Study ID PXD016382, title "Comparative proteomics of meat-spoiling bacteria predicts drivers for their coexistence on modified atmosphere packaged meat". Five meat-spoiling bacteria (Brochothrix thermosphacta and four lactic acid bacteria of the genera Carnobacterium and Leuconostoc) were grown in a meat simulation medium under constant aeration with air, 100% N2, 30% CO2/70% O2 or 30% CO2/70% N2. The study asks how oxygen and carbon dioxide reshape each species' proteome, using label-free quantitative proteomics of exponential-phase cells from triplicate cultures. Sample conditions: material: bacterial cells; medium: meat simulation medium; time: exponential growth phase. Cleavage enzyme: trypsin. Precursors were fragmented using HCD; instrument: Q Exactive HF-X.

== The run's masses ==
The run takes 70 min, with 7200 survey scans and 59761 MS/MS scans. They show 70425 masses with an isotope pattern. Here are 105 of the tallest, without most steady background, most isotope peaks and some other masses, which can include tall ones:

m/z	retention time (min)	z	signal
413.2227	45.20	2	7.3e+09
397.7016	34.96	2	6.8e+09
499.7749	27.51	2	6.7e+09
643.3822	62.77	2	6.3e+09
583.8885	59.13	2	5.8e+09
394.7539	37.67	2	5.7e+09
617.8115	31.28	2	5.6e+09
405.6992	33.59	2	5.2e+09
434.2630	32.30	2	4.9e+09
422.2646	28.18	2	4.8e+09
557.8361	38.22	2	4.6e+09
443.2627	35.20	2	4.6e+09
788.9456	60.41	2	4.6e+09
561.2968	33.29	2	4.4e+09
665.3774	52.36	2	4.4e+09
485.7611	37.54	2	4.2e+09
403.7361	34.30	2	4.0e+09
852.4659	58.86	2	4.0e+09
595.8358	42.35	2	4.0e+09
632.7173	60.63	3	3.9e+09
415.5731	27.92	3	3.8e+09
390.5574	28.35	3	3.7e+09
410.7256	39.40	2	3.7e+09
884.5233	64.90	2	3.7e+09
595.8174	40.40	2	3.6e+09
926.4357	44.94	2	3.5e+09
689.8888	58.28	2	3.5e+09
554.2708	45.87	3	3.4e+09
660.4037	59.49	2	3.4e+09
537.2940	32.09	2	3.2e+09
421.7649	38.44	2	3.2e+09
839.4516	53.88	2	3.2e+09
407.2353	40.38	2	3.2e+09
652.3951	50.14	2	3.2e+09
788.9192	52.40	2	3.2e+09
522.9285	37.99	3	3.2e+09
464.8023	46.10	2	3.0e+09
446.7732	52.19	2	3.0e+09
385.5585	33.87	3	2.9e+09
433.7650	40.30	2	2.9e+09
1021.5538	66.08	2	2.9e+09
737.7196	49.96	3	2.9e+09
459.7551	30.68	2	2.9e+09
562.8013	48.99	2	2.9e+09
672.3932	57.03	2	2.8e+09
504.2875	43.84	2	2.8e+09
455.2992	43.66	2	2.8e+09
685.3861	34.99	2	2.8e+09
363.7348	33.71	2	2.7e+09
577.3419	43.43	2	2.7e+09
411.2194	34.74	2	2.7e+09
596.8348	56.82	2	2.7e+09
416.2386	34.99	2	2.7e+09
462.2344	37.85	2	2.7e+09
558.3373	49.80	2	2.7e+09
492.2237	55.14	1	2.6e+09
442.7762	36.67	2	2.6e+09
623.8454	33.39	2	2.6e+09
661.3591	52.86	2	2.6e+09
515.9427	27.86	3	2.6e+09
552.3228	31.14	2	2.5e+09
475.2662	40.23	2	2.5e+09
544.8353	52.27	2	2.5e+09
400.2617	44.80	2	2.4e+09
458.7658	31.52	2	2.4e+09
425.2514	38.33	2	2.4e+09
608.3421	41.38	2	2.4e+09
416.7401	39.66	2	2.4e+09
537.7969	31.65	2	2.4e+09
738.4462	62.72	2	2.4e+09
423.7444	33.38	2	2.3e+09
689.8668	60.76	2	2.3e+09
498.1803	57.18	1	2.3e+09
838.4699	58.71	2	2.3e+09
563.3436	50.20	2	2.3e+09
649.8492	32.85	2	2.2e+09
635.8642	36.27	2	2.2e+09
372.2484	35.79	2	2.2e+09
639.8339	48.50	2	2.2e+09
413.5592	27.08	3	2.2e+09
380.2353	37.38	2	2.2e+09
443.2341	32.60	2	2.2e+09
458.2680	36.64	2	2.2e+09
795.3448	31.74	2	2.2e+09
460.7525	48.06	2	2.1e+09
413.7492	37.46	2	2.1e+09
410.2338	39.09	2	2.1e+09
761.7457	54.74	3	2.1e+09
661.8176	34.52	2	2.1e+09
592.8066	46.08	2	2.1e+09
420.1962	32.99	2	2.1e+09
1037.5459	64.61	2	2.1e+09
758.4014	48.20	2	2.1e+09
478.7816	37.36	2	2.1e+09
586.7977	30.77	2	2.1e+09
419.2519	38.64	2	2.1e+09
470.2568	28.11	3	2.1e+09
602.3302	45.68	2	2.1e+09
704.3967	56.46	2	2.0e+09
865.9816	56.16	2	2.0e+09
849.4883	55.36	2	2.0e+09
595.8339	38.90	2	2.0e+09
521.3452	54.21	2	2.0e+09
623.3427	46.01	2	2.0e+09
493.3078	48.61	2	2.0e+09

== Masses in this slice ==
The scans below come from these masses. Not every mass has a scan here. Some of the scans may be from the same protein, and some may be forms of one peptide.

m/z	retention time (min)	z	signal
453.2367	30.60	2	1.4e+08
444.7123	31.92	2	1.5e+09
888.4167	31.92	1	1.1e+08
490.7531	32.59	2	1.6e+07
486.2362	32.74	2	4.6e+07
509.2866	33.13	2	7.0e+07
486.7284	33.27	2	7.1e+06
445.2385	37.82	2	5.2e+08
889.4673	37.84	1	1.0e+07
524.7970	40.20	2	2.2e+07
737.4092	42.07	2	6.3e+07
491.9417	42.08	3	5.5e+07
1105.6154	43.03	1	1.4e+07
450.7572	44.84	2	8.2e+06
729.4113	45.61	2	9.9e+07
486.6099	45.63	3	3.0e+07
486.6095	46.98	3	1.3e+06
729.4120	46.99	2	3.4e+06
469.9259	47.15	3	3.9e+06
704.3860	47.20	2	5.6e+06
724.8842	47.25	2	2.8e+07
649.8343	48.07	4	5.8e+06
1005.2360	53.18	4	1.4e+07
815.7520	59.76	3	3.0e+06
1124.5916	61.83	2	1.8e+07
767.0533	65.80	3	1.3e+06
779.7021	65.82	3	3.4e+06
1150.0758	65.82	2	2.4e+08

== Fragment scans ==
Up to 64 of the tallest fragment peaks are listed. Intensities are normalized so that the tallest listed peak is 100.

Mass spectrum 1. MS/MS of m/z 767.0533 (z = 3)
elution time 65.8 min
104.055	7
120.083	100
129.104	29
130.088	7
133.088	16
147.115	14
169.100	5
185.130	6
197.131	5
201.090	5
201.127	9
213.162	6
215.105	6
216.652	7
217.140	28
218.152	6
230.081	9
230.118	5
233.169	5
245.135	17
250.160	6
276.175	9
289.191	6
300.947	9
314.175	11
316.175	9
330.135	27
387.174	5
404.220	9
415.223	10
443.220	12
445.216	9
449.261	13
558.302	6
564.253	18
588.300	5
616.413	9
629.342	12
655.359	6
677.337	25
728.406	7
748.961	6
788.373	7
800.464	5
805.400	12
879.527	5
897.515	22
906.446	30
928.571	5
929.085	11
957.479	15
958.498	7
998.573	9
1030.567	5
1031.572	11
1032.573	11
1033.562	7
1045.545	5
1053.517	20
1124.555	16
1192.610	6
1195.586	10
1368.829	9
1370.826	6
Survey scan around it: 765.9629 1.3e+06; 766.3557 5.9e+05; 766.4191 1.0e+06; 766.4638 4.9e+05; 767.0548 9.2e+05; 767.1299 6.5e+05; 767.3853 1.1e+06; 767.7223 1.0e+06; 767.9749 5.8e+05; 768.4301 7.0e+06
Ions assigned:
- y1 +K, 147.115
- y2 +A, 218.152
- y3 +A, 289.191
- y4 +D, 404.220
- y5 +C[Carbamidomethyl], 564.253
- y6 +L, 677.337
- y7 +Q, 805.400
- y8 +T, 906.446
- y9 +F, 1053.517
- y10 +A, 1124.555
- y11 +A, 1195.586
- b2 +ML, 245.135
- b3 +A, 316.175
- b4 +E, 445.216
- b5 +L, 558.302
- b6 +A, 629.342
- b7 +V, 728.406
- b9 +ND, 957.479
- y1-18, 129.104
- y1-17, 130.088
- y2-17, 201.127
- y7-17, 788.373
- a2, 217.140
- int LA, 185.130
- int AE, 201.090
- int ND, 230.081
- int TQ, 230.118
- int LAE, 314.175
- immonium M, 104.055
- immonium F, 120.083
Top candidate: MLAELAVNDFAAFTQLC[Carbamidomethyl]DAAK 99%

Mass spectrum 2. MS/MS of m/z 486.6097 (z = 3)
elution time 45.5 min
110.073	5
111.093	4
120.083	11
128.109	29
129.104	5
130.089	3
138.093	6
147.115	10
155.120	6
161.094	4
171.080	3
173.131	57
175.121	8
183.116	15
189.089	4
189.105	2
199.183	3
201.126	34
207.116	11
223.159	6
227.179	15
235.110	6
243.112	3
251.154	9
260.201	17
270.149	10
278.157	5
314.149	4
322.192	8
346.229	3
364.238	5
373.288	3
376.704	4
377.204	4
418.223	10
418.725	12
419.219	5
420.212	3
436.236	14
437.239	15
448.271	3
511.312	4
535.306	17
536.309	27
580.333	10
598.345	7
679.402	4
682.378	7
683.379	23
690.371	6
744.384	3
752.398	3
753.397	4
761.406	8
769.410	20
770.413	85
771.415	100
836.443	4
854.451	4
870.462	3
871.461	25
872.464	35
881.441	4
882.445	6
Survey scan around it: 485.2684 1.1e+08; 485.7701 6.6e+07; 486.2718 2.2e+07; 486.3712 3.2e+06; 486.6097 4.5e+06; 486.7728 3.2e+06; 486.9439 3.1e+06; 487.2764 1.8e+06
Ions assigned:
- y1 +K, 147.115
- y2 +M, 278.157
- y6, 690.371
- y7 +A, 761.406
- b2 +HI, 251.154
- b3 +I, 364.238
- b4 +F, 511.312
- b5 +S, 598.345
- y1-18, 129.104
- y1-17, 130.089
- y7-17, 744.384
- b3-18, 346.229
- b5-18, 580.333
- b6-18, 679.402
- a2, 223.159
- immonium H, 110.073
- immonium F, 120.083
Top candidate: HIIFSVANQAVMK 90%
Looks chimeric with: VTSFVNFR [z=2] - y1 175.121, b2 201.126, y2 322.192, y3 436.236, y4 535.306, y5 682.378, y6 769.410, y7 870.462

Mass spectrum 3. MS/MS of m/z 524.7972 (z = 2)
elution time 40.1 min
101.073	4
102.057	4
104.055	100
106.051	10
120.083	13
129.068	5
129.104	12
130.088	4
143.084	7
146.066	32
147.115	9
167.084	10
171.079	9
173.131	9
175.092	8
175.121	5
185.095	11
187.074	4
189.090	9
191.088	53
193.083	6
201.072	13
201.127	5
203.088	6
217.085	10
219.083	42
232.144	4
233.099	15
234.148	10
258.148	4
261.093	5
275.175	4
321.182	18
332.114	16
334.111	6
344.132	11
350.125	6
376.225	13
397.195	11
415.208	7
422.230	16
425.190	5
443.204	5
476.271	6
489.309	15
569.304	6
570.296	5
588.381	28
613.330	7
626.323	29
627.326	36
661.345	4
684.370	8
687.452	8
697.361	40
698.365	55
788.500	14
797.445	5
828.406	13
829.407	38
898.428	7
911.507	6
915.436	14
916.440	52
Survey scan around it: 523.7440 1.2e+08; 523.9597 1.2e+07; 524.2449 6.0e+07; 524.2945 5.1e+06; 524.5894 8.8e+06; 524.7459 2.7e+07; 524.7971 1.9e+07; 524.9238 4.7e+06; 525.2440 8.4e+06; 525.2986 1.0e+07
Ions assigned:
- y1 +K, 147.115
- y2 +Q, 275.175
- y3 +T, 376.225
- y4 +L, 489.309
- y5 +V, 588.381
- y6 +V, 687.452
- y7 +T, 788.500
- b2 +EM, 261.093
- y1-18, 129.104
- y1-17, 130.088
- y2-17, 258.148
- b3-18, 344.132
- b4-18, 443.204
- a1, 102.057
- a2, 233.099
- immonium Q, 101.073
- immonium M, 104.055
Top candidate: EMTVVLTQK 99%
Looks chimeric with: MSMAGFTSSK [z=2] - b2 219.083, y2 234.148, y3 321.182, b3 350.125, y4 422.230, y5 569.304, y6 626.323, y7 697.361, y8 828.406, y9 915.436

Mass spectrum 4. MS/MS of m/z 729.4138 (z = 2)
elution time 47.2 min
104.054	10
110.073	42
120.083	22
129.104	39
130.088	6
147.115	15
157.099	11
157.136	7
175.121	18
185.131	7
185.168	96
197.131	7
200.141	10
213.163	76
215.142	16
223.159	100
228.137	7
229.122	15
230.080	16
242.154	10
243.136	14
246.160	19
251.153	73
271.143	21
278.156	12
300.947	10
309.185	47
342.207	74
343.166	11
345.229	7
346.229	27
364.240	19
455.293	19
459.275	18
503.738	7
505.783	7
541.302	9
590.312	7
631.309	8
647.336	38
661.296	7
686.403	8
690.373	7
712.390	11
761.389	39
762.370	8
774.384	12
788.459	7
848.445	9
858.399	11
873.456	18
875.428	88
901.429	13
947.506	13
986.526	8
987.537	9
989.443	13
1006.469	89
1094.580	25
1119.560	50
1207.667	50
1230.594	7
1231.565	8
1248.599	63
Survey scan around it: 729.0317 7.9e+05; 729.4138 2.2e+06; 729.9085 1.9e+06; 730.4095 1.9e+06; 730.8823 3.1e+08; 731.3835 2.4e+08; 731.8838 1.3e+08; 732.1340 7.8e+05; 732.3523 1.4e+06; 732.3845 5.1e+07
Same neutral mass as scan 2, at another charge, but 2 min later. Recurring here: that scan's b2, b3, y1, y2 and y6.
Ions assigned:
- y1 +K, 147.115
- y2 +M, 278.156
- y6, 690.373
- y9 +SVA, 947.506
- y10 +F, 1094.580
- y11 +I, 1207.667
- b2 +HI, 251.153
- b3 +I, 364.240
- b9^2+, 505.783
- b10^2+ +A, 541.302
- y1-18, 129.104
- y1-17, 130.088
- b3-18, 346.229
- a2, 223.159
- immonium M, 104.054
- immonium H, 110.073
- immonium F, 120.083
Top candidate: HIIFSVANQAVMK 99%
Looks chimeric with: DNLQIVLEENNR [z=2] - y1 175.121, b2 230.080, b3 343.166, y5 661.296, y6 774.384, y7 873.456

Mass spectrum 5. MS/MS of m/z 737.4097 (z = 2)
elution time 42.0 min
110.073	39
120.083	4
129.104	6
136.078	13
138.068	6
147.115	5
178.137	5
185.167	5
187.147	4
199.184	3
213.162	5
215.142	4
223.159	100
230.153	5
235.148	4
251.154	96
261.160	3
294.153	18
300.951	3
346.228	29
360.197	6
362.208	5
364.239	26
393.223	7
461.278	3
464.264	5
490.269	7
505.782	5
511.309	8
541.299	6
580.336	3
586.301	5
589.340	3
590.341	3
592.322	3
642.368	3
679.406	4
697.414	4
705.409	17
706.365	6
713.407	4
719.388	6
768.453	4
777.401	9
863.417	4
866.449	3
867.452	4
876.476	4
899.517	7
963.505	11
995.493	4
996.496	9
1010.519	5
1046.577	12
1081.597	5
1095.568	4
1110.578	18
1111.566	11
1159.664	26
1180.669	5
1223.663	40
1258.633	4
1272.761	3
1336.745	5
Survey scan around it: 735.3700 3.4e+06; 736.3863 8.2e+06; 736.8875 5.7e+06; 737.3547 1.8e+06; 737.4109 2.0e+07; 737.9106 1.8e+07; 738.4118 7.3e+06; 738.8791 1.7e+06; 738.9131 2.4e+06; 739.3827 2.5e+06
Compared with scan 4, this peptide measures about 15.99 Da heavier. The peaks in common include scan 4's b2, b3, b9^2+, b10^2+ and y1. Moved by the same mass: scan 4's y2 to 294.153, y6 to 706.365, y9 to 963.505, y10 to 1110.578, y11 to 1223.663.
Ions assigned:
- y1 +K, 147.115
- y2 +M[Oxidation], 294.153
- y3 +V, 393.223
- y4 +A, 464.264
- y5 +Q, 592.322
- y6 +N, 706.365
- y7 +A, 777.401
- y8 +V, 876.476
- y9 +S, 963.505
- y10 +F, 1110.578
- y11 +I, 1223.663
- y12 +I, 1336.745
- b2 +HI, 251.154
- b3 +I, 364.239
- b4 +F, 511.309
- b6 +SV, 697.414
- b7 +A, 768.453
- b9^2+ +NQ, 505.782
- b10 +A, 1081.597
- b10^2+, 541.299
- b11 +V, 1180.669
- y1-18, 129.104
- y2-64, 230.153
- y6-64, 642.368
- y7-64, 713.407
- y10-64, 1046.577
- y11-64, 1159.664
- b3-18, 346.228
- b5-18, 580.336
- b6-18, 679.406
- a2, 223.159
- parent-64^2+, 705.409
- immonium H, 110.073
- immonium F, 120.083
Top candidate: HIIFSVANQAVM[Oxidation]K 99%
Looks chimeric with: LTYVENYVGQTGK [z=2] - b2 215.142, y5 490.269, y6 589.340, y8 866.449, y9 995.493

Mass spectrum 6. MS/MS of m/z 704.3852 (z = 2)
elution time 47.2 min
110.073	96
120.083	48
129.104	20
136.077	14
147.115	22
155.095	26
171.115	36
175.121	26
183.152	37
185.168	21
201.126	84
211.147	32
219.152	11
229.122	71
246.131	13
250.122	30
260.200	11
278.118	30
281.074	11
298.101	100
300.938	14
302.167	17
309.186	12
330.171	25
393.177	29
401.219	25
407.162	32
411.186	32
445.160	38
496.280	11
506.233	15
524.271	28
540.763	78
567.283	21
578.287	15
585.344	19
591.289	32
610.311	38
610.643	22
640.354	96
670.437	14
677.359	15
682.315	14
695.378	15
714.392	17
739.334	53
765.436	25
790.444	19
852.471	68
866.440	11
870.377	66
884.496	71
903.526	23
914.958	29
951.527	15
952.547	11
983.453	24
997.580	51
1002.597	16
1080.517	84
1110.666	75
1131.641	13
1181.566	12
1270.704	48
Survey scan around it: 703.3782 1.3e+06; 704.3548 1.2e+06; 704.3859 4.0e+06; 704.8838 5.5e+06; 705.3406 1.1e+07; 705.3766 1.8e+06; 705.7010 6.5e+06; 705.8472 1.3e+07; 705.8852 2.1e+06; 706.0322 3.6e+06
Ions assigned:
- y1 +R, 175.121
- y3 +PE, 401.219
- y5 +AL, 585.344
- y6 +E, 714.392
- y8 +GL, 884.496
- y9 +I, 997.580
- y10 +L, 1110.666
- y11 +C[Carbamidomethyl], 1270.704
- b2 +HC[Carbamidomethyl], 298.101
- b3 +L, 411.186
- b4 +I, 524.271
- b3-18, 393.177
- a4, 496.280
- parent-18^2+, 695.378
- immonium H, 110.073
Top candidate: HC[Carbamidomethyl]LIGLEALPER 99%

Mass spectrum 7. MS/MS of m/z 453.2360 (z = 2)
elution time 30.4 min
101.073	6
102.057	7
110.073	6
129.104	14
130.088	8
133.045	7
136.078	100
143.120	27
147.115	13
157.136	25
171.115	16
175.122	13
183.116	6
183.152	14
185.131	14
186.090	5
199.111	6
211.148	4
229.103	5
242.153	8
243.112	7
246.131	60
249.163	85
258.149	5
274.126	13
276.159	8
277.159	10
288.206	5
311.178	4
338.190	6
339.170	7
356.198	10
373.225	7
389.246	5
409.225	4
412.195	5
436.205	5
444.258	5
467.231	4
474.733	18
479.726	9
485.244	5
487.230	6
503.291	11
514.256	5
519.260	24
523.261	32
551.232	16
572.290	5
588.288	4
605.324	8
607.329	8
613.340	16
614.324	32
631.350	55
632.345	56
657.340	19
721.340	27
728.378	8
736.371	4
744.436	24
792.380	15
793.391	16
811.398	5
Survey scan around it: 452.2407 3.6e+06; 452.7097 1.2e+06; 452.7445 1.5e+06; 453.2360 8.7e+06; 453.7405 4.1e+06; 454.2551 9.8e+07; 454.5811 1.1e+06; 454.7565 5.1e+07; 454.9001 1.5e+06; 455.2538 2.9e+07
Ions assigned:
- y1 +R, 175.122
- y3 +M[Oxidation]N, 436.205
- y4 +D, 551.232
- y6 +GI, 721.340
- y7 +A, 792.380
- b2 +LA, 185.131
- b3 +G, 242.153
- y4-64, 487.230
- y6-64, 657.340
- y7-64, 728.378
- a2, 157.136
Top candidate: LAGIDM[Oxidation]NR 90%

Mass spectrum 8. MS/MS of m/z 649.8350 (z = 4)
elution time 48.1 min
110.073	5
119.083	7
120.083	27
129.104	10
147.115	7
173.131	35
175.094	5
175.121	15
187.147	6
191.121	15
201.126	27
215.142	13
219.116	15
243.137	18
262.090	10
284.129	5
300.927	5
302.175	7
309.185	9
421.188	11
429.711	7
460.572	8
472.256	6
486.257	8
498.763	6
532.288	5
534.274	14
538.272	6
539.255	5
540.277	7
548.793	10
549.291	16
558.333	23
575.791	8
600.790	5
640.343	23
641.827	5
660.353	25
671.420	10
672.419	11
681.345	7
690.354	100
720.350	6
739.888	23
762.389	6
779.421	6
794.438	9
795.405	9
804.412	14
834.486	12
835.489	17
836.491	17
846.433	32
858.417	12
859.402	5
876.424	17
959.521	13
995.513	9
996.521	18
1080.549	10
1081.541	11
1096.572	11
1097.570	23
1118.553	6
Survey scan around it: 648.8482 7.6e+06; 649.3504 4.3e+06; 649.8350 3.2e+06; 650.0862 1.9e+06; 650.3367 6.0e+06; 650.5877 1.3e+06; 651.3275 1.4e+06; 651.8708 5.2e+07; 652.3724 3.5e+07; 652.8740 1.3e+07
Ions assigned:
- y1 +R, 175.121
- y4 +QTQ, 532.288
- y6 +GA, 660.353
- y7 +W, 846.433
- y8 +L, 959.521
- y9 +H, 1096.572
- y9^2+, 548.793
- y11^2+ +AD, 641.827
- y12^2+ +P, 690.354
- y12^3+, 460.572
- y13^2+ +V, 739.888
- y14^2+ +E, 804.412
- b2 +IE, 243.137
- b4 +KD, 486.257
- b8, 876.424
- b10 +IE, 1118.553
- y9-17^2+, 540.277
- y12-18^2+, 681.345
- y14-18^2+, 795.405
- b8-18, 858.417
- b8-17, 859.402
- b8-18^2+, 429.711
- a2, 215.142
- int PAD, 284.129
- int PADH, 421.188
- int PADHL, 534.274
- immonium H, 110.073
Top candidate: IEKDTMGTIEVPADHLWGAQTQR 99%
Looks chimeric with: SLTC[Carbamidomethyl]YLPNSIK [z=2] - y1 147.115, b2 201.126, b3 302.175, y5 558.333, y6 671.420, y7 834.486

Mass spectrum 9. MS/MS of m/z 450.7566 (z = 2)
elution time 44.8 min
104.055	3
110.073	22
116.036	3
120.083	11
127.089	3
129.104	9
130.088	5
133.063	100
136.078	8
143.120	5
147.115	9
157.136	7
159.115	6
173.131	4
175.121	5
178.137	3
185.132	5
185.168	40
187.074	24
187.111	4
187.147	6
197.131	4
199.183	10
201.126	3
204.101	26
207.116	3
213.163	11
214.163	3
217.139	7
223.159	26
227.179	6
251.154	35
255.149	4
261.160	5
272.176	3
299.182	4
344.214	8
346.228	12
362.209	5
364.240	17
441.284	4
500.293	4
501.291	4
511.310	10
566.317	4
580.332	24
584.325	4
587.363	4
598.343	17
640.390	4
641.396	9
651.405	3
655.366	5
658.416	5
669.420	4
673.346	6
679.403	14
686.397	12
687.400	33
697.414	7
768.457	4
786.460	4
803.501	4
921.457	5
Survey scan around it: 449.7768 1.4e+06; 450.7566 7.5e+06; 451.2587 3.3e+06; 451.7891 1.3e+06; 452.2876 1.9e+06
Against scan 2, the neutral mass is about 557.31 Da lighter. Recurring here: scan 2's b2, b3, b4 and b5. Moved by the same mass: scan 2's y6 to 133.063 (y1 here), y7 to 204.101 (y2 here).
Ions assigned:
- y1 +N, 133.063
- y2 +A, 204.101
- b2 +HI, 251.154
- b3 +I, 364.240
- b4 +F, 511.310
- b5 +S, 598.343
- b6 +V, 697.414
- b7 +A, 768.457
- y1-17, 116.036
- y2-17, 187.074
- b3-18, 346.228
- b5-18, 580.332
- b6-18, 679.403
- a2, 223.159
- a6, 669.420
- int SV-28, 159.115
- int SV, 187.111
- int II-28, 199.183
- int II, 227.179
- immonium H, 110.073
- immonium F, 120.083
Top candidate: HIIFSVAN 99%

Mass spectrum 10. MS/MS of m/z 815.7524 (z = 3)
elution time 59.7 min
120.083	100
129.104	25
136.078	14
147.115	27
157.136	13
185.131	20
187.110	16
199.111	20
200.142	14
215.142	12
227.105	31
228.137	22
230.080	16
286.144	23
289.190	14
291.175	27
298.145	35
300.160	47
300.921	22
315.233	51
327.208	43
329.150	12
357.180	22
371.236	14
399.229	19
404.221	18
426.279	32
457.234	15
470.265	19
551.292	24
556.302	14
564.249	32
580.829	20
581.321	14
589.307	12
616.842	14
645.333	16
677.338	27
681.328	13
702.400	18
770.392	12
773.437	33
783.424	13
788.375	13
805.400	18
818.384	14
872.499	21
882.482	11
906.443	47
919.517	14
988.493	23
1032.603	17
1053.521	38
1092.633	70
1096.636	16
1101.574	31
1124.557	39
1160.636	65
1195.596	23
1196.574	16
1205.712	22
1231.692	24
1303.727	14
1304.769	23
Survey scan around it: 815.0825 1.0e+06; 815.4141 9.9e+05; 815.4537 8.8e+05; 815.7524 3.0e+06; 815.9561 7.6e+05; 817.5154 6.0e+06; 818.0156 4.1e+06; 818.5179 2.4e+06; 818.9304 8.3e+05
Ions assigned:
- y1 +K, 147.115
- y3 +AA, 289.190
- y4 +D, 404.221
- y5 +C[Carbamidomethyl], 564.249
- y6 +L, 677.338
- y7 +Q, 805.400
- y8 +T, 906.443
- y9 +F, 1053.521
- y10 +A, 1124.557
- y11 +A, 1195.596
- b5, 589.307
- b6 +L, 702.400
- b7 +A, 773.437
- b8 +V, 872.499
- b10 +ND, 1101.574
- b10^2+, 551.292
- y1-18, 129.104
- y2-18, 200.142
- y7-17, 788.375
- int VND, 329.150
- immonium F, 120.083
Top candidate: KM[Oxidation]LAELAVNDFAAFTQLC[Carbamidomethyl]DAAK selected as M+2 99%

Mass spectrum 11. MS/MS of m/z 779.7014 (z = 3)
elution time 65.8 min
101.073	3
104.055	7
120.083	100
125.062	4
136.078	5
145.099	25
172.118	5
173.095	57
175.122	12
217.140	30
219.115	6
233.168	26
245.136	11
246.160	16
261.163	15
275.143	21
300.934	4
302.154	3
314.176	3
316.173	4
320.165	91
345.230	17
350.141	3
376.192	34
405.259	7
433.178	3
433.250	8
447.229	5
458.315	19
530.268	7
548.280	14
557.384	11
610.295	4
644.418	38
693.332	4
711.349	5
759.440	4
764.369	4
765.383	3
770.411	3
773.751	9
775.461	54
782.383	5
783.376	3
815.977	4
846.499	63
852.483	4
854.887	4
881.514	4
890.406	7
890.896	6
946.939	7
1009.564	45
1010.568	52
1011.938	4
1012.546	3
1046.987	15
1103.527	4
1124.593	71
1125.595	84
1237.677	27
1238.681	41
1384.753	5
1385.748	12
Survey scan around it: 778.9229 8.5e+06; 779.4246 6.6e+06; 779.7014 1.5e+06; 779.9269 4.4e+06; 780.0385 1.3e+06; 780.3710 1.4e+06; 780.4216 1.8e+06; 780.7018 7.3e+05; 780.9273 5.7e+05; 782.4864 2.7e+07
Ions assigned: none made
Top candidate: no peptide assigned

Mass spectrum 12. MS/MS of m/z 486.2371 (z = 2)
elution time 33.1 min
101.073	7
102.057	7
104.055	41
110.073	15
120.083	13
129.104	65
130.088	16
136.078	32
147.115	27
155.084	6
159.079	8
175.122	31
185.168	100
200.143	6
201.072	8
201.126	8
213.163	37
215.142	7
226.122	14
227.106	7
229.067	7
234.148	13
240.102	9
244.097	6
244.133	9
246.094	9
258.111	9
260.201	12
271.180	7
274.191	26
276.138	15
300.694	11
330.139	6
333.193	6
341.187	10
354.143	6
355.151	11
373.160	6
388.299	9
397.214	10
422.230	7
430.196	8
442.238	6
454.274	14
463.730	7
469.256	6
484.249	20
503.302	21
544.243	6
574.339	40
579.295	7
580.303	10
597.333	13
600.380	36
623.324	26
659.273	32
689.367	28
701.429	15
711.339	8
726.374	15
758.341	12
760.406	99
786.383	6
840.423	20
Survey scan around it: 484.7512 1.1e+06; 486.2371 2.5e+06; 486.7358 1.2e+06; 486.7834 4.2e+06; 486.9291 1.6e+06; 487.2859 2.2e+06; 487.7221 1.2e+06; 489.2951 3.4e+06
Ions assigned:
- y1 +K, 147.115
- y2 +S, 234.148
- y3 +Y, 397.214
- y4 +S, 484.249
- y5 +L, 597.333
- y6 +E, 726.374
- y7 +N, 840.423
- b2 +MN, 246.094
- y1-18, 129.104
- y1-17, 130.088
- y5-17, 580.303
- b2-17, 229.067
- immonium E, 102.057
- immonium M, 104.055
- immonium Y, 136.078
Top candidate: MNELSYSK 99%

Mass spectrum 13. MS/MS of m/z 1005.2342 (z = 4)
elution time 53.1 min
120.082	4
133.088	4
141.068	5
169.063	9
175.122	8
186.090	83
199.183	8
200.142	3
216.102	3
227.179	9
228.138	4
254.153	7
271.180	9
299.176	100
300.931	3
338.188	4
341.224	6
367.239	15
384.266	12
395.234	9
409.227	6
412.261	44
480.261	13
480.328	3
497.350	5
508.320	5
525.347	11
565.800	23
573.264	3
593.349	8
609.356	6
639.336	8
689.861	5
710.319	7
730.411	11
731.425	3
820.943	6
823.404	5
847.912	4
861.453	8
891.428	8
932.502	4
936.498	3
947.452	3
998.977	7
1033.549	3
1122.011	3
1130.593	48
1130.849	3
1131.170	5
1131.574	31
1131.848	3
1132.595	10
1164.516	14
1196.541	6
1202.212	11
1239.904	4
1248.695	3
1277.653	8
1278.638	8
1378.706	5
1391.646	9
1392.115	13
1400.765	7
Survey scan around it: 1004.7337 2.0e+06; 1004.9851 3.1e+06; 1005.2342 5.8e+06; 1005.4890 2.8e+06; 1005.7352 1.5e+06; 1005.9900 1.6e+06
Ions assigned:
- y1 +R, 175.122
- y2 +Y, 338.188
- y3 +A, 409.227
- y4 +A, 480.261
- y5 +I, 593.349
- y6 +H, 730.411
- y7 +M, 861.453
- y9 +TA, 1033.549
- y10 +P, 1130.593
- y10^2+, 565.800
- y11 +F, 1277.653
- y11^2+, 639.336
- y12 +T, 1378.706
- y12^2+, 689.861
- y15^2+ +SND, 847.912
- y16^2+ +S, 891.428
- y18^2+ +SQ, 998.977
- y20^2+ +N[Deamidated]M, 1122.011
- y25^2+, 1392.115
- y30^3+, 1131.170
- b2 +AN, 186.090
- b3 +L, 299.176
- b4 +L, 412.261
- b5 +I, 525.347
- b2-17, 169.063
- b4-17, 395.234
- b5-17, 508.320
- a3, 271.180
- a4, 384.266
- a5, 497.350
- int LL-28, 199.183
- int NL-28, 200.142
- int SQ, 216.102
- int LL, 227.179
- int NL, 228.138
- int NLL, 341.224
- immonium F, 120.082
Top candidate: ANLLITEENVHPNDDVN[Deamidated]MSQSSNDTFPTAMHIAAYR selected as M+1 50%; or ANLLITEENVHPNDDVNMSQSSNDTFPTAMHIAAYR selected as M+2 20%; or ANLLITEENVHPN[Deamidated]DDVNMSQSSNDTFPTAMHIAAYR selected as M+1 10%; or something else 20%
A deamidated peptide is hard to tell from a heavier isotope of the unmodified one.

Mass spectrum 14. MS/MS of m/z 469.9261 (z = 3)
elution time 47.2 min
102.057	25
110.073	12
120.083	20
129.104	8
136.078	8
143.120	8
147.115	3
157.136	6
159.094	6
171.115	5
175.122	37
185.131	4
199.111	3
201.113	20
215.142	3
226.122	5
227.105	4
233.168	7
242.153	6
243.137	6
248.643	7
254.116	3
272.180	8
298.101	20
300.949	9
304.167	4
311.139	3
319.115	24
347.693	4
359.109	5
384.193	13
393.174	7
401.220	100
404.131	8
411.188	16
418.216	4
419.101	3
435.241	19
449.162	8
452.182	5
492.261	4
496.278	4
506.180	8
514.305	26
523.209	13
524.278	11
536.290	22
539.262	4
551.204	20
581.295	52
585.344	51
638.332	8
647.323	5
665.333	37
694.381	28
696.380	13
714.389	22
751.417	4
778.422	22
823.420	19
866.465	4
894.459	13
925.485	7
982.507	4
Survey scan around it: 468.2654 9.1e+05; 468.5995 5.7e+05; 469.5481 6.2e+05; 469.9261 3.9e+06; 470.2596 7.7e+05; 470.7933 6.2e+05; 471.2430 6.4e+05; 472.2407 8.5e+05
The same neutral mass as scan 6, at another charge and at about the same time. Shared peaks include that scan's b2, b3, b4, y1, y3, y5 and y6.
Ions assigned:
- y1 +R, 175.122
- y2 +E, 304.167
- y3 +P, 401.220
- y3^2+, 201.113
- y4 +L, 514.305
- y5 +A, 585.344
- y6 +E, 714.389
- b2 +HC[Carbamidomethyl], 298.101
- b3 +L, 411.188
- b4 +I, 524.278
- b5 +G, 581.295
- b6 +L, 694.381
- b6^2+, 347.693
- b7 +E, 823.420
- b8 +A, 894.459
- y3-17, 384.193
- y6-18, 696.380
- b3-18, 393.174
- a4, 496.278
- a8, 866.465
- int IG-28, 143.120
- int AL-28, 157.136
- int IG, 171.115
- int AL, 185.131
- int PE-28, 199.111
- int LE-28, 215.142
- int PE, 227.105
- int LE, 243.137
- immonium E, 102.057
- immonium H, 110.073
Top candidate: HC[Carbamidomethyl]LIGLEALPER 99%

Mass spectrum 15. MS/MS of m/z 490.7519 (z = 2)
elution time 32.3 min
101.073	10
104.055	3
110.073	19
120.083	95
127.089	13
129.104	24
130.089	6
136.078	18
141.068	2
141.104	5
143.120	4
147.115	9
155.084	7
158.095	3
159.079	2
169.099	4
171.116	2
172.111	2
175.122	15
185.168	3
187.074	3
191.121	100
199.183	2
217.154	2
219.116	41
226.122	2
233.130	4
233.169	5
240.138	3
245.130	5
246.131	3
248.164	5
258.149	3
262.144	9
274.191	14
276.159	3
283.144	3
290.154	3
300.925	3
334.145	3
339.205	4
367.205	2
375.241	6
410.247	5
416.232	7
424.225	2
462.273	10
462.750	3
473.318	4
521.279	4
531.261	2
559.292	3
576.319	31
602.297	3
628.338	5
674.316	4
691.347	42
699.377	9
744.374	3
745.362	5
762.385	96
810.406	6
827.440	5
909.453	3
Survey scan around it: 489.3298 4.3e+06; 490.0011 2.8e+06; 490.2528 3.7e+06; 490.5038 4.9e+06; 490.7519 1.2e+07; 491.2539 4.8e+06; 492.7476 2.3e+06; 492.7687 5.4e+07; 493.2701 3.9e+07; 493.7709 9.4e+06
Ions assigned:
- y1 +R, 175.122
- y3 +SL, 375.241
- y4 +S, 462.273
- y5 +N, 576.319
- y6 +D, 691.347
- y7 +A, 762.385
- y8 +F, 909.453
- b2 +AF, 219.116
- b3 +A, 290.154
- y1-17, 158.095
- y5-17, 559.292
- y6-17, 674.316
- y7-18, 744.374
- y7-17, 745.362
- a2, 191.121
- int AD-28, 159.079
- int AD, 187.074
- int FAD, 334.145
- immonium F, 120.083
Top candidate: AFADNSSLR 99%

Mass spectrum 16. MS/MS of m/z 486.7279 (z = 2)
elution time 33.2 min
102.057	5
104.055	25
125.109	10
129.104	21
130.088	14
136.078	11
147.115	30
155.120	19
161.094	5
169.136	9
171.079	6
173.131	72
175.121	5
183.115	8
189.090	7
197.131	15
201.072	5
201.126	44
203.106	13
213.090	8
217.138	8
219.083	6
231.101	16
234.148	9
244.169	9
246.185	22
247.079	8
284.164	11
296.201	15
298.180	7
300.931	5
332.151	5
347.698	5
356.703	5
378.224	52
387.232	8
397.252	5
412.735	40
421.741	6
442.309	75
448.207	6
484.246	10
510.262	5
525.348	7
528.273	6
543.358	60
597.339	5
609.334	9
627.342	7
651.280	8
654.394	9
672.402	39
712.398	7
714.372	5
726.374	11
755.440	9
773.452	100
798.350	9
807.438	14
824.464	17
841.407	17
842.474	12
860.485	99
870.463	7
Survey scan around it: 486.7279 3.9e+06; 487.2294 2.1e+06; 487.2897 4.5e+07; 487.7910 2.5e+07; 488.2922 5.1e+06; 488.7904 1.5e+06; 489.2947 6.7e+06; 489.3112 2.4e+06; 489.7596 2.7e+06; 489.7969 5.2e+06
Relative to scan 12, this peptide measures about 0.98 Da heavier. Recurring here: scan 12's y1, y2, y4, y5 and y6. Moved by the same mass: that scan's b2 to 247.079, y7 to 841.407.
Ions assigned:
- y1 +K, 147.115
- y2 +S, 234.148
- y4 +SY, 484.246
- y5 +L, 597.339
- y6 +E, 726.374
- y7 +N[Deamidated], 841.407
- b2 +MN[Deamidated], 247.079
- y1-18, 129.104
- y1-17, 130.088
- a2, 219.083
- immonium E, 102.057
- immonium M, 104.055
- immonium Y, 136.078
Top candidate: MN[Deamidated]ELSYSK 80%; or something else 20%

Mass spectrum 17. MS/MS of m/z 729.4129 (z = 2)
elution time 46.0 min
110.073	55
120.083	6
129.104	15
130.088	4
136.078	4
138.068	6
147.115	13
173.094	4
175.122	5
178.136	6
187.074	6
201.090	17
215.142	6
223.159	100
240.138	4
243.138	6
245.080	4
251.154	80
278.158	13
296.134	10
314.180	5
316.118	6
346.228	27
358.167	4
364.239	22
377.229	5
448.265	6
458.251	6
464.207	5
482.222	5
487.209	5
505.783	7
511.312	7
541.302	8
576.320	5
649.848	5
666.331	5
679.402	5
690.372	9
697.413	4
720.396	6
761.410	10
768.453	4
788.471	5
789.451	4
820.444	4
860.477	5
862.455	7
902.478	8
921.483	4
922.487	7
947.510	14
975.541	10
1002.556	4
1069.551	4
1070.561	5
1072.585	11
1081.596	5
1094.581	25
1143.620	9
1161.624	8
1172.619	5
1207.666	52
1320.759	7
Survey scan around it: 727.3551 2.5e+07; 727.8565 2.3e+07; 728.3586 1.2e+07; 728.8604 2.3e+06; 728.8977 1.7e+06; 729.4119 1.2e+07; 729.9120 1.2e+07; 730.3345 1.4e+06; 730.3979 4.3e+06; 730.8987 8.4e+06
The same precursor as scan 4. The peaks in common include scan 4's b9^2+, b10^2+, y1, y2, y6, y9, y10 and y11.
Ions assigned:
- y1 +K, 147.115
- y2 +M, 278.158
- y3 +V, 377.229
- y4 +A, 448.265
- y5 +Q, 576.320
- y6 +N, 690.372
- y7 +A, 761.410
- y8 +V, 860.477
- y9 +S, 947.510
- y10 +F, 1094.581
- y11 +I, 1207.666
- y12 +I, 1320.759
- b2 +HI, 251.154
- b3 +I, 364.239
- b4 +F, 511.312
- b6 +SV, 697.413
- b7 +A, 768.453
- b9^2+ +NQ, 505.783
- b10 +A, 1081.596
- b10^2+, 541.302
- y1-18, 129.104
- y1-17, 130.088
- b3-18, 346.228
- b6-18, 679.402
- a2, 223.159
- immonium H, 110.073
- immonium F, 120.083
Top candidate: HIIFSVANQAVMK 99%

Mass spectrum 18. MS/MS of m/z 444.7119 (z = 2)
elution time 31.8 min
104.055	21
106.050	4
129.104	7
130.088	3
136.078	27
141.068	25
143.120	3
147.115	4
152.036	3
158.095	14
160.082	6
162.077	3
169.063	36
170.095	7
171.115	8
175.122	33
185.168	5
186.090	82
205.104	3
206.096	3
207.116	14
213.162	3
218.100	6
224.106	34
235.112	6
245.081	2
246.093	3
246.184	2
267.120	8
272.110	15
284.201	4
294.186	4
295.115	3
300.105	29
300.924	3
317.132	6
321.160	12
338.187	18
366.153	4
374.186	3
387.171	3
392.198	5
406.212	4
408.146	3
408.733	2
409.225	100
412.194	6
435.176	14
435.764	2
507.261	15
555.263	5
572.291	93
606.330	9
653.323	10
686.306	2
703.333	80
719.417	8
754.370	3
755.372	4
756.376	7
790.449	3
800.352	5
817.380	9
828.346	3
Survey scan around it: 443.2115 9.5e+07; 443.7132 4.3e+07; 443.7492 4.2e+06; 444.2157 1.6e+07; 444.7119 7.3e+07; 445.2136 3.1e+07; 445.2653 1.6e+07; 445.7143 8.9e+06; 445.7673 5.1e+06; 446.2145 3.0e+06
Ions assigned:
- y1 +R, 175.122
- y2 +Y, 338.187
- y3 +A, 409.225
- y4 +Y, 572.291
- y5 +M, 703.333
- y6 +N, 817.380
- b2 +AN, 186.090
- b3 +M, 317.132
- y2-17, 321.160
- y3-17, 392.198
- y4-17, 555.263
- y5-17, 686.306
- y6-17, 800.352
- b2-17, 169.063
- b3-17, 300.105
- a2, 158.095
- int YA-28, 207.116
- int NM-28, 218.100
- int YA, 235.112
- int NM, 246.093
- int MY-28, 267.120
- int MY, 295.115
- int MYA, 366.153
- immonium M, 104.055
- immonium Y, 136.078
Top candidate: ANMYAYR 99%

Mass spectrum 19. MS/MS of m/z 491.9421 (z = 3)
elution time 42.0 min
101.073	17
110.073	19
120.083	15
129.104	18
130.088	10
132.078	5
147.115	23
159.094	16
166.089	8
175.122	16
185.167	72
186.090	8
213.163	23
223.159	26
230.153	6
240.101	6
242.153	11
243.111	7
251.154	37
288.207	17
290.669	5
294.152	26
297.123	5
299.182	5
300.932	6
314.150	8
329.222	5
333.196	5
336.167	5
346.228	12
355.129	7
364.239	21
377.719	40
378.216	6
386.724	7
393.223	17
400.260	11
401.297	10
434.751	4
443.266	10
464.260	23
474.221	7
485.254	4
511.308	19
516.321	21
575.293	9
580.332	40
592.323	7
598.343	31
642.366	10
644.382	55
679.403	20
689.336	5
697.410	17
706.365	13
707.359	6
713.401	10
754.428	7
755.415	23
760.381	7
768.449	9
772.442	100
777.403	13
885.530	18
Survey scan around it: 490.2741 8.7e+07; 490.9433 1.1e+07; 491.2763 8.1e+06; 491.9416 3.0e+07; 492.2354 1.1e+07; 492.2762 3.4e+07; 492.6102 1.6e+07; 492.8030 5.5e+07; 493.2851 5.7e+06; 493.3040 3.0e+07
The same neutral mass as scan 5, at another charge and at about the same time. Shared peaks include scan 5's b7, y1, y2, y3, y4, y5, y6 and y7.
Ions assigned:
- y1 +K, 147.115
- y2 +M[Oxidation], 294.152
- y3 +V, 393.223
- y4 +A, 464.260
- y5 +Q, 592.323
- y6 +N, 706.365
- y7 +A, 777.403
- b2 +HI, 251.154
- b3 +I, 364.239
- b4 +F, 511.308
- b5 +S, 598.343
- b6 +V, 697.410
- b7 +A, 768.449
- y1-18, 129.104
- y1-17, 130.088
- y2-64, 230.153
- y3-64, 329.222
- y4-64, 400.260
- y5-17, 575.293
- y6-64, 642.366
- y6-17, 689.336
- y7-64, 713.401
- y7-17, 760.381
- b3-18, 346.228
- b5-18, 580.332
- b5-18^2+, 290.669
- b6-18, 679.403
- a2, 223.159
- int ANQ, 314.150
- immonium Q, 101.073
- immonium H, 110.073
- immonium F, 120.083
Top candidate: HIIFSVANQAVM[Oxidation]K 99%
Looks chimeric with: VLQQDLLR [z=2] - y1 175.122, b2 213.163, y2 288.207, y4 516.321, y5 644.382, y6 772.442, y7 885.530

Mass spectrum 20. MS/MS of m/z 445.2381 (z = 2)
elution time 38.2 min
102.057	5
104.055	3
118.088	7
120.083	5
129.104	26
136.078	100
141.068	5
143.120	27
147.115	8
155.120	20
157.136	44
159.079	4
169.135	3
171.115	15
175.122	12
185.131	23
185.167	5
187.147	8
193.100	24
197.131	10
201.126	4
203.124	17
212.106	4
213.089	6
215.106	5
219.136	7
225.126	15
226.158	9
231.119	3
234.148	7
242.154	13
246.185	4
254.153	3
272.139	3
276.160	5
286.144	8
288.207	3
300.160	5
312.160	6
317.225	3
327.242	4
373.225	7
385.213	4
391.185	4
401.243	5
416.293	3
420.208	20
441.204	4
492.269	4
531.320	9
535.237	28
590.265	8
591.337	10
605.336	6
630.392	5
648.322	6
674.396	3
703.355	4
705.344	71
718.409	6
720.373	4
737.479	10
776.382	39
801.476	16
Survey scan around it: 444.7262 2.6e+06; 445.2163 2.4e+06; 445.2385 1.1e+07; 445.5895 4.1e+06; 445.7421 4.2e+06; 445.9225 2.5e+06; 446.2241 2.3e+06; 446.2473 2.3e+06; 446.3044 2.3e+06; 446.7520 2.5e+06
Relative to scan 7, this peptide measures about 16.00 Da lighter. The peaks in common include scan 7's b2, b3 and y1. Moved by the same mass: scan 7's y3 to 420.208, y4 to 535.237, y6 to 705.344, y7 to 776.382.
Ions assigned:
- y1 +R, 175.122
- y3 +MN, 420.208
- y4 +D, 535.237
- y5 +I, 648.322
- y6 +G, 705.344
- y7 +A, 776.382
- b2 +LA, 185.131
- b3 +G, 242.154
- y2-17, 272.139
- a2, 157.136
- int GID, 286.144
- immonium M, 104.055
Top candidate: LAGIDMNR 99%
Looks chimeric with: KM[Oxidation]AENIVDVAVK [z=3] - y1 147.115, y2 246.185, y3 317.225, y4 416.293, y5 531.320, b5 590.265, y6 630.392, b6 703.355

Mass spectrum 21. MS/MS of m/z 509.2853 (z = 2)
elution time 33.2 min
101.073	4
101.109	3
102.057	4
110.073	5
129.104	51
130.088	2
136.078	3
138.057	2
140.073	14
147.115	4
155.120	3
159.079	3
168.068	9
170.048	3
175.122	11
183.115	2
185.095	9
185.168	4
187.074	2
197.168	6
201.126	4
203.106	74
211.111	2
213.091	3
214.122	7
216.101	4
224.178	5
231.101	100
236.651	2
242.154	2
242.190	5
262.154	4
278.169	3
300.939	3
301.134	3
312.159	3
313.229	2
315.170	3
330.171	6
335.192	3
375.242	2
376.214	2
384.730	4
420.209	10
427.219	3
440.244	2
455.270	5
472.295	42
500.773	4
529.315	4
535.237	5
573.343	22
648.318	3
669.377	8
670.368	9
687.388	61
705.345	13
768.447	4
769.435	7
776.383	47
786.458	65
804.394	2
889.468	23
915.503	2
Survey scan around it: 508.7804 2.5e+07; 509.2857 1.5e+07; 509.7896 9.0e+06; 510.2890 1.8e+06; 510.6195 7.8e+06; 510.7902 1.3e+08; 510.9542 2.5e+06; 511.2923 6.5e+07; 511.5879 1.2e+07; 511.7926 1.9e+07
Against scan 20, the neutral mass is about 128.09 Da heavier. Shared peaks include scan 20's y1, y3, y4, y5, y6 and y7. Moved by the same mass: scan 20's b2 to 313.229 (b3 here).
Ions assigned:
- y1 +R, 175.122
- y3 +MN, 420.209
- y4 +D, 535.237
- y5 +I, 648.318
- y6 +G, 705.345
- y7 +A, 776.383
- y8 +L, 889.468
- b2 +KL, 242.190
- b3 +A, 313.229
- b2-18, 224.178
- a1, 101.109
- parent-17^2+, 500.773
Top candidate: KLAGIDMNR 99%
Looks chimeric with: TEVNTPLSR [z=2] - b2 231.101, y2 262.154, b3 330.171, y3 375.242, y4 472.295, y5 573.343, y6 687.388, y7 786.458, y8 915.503

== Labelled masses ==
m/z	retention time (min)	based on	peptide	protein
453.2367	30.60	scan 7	LAGIDM[Oxidation]NR	rplT
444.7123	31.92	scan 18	ANMYAYR	rplT
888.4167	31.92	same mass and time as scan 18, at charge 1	ANMYAYR	rplT
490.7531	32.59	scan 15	AFADNSSLR	fumC
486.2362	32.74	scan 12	MNELSYSK	rplT
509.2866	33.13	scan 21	KLAGIDMNR	rplT
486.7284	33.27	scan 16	MN[Deamidated]ELSYSK (uncertain)	rplT, if the peptide is right
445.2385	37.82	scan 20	LAGIDMNR	rplT
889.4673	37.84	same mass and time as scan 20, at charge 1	LAGIDMNR	rplT
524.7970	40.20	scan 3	EMTVVLTQK	fumC
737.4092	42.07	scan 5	HIIFSVANQAVM[Oxidation]K	rplT
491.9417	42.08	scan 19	HIIFSVANQAVM[Oxidation]K	rplT
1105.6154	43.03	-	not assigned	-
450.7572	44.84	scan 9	HIIFSVAN	rplT
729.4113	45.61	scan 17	HIIFSVANQAVMK	rplT
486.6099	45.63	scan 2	HIIFSVANQAVMK	rplT
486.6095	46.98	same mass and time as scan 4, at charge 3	HIIFSVANQAVMK	rplT
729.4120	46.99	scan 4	HIIFSVANQAVMK	rplT
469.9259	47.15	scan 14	HC[Carbamidomethyl]LIGLEALPER	fumC
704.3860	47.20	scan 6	HC[Carbamidomethyl]LIGLEALPER	fumC
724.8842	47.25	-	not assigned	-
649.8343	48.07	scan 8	IEKDTMGTIEVPADHLWGAQTQR	fumC
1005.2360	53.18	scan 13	ANLLITEENVHPNDDVN[Deamidated]MSQSSNDTFPTAMHIAAYR selected as M+1 (uncertain)	fumC
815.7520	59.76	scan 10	KM[Oxidation]LAELAVNDFAAFTQLC[Carbamidomethyl]DAAK selected as M+2	rplT
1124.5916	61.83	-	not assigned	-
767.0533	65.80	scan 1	MLAELAVNDFAAFTQLC[Carbamidomethyl]DAAK	rplT
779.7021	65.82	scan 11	not assigned	-
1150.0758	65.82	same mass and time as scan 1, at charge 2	MLAELAVNDFAAFTQLC[Carbamidomethyl]DAAK	rplT

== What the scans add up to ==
- Scans 1, 2, 4, 5, 7, 9, 10, 12, 17, 18, 19, 20 and 21: 8 peptides of Large ribosomal subunit protein bL20 (rplT, A0A1D2LY64). These scans cover residues 29-48, 71-78 and 84-114 of its 119 residues. Scan 16 may belong here too.
- Scans 3, 6, 8, 13, 14 and 15: 5 peptides of Fumarate hydratase class II (fumC, A0A2X0QJE4). These scans cover residues 5-27, 113-148, 160-168, 380-391 and 422-430 of its 461 residues.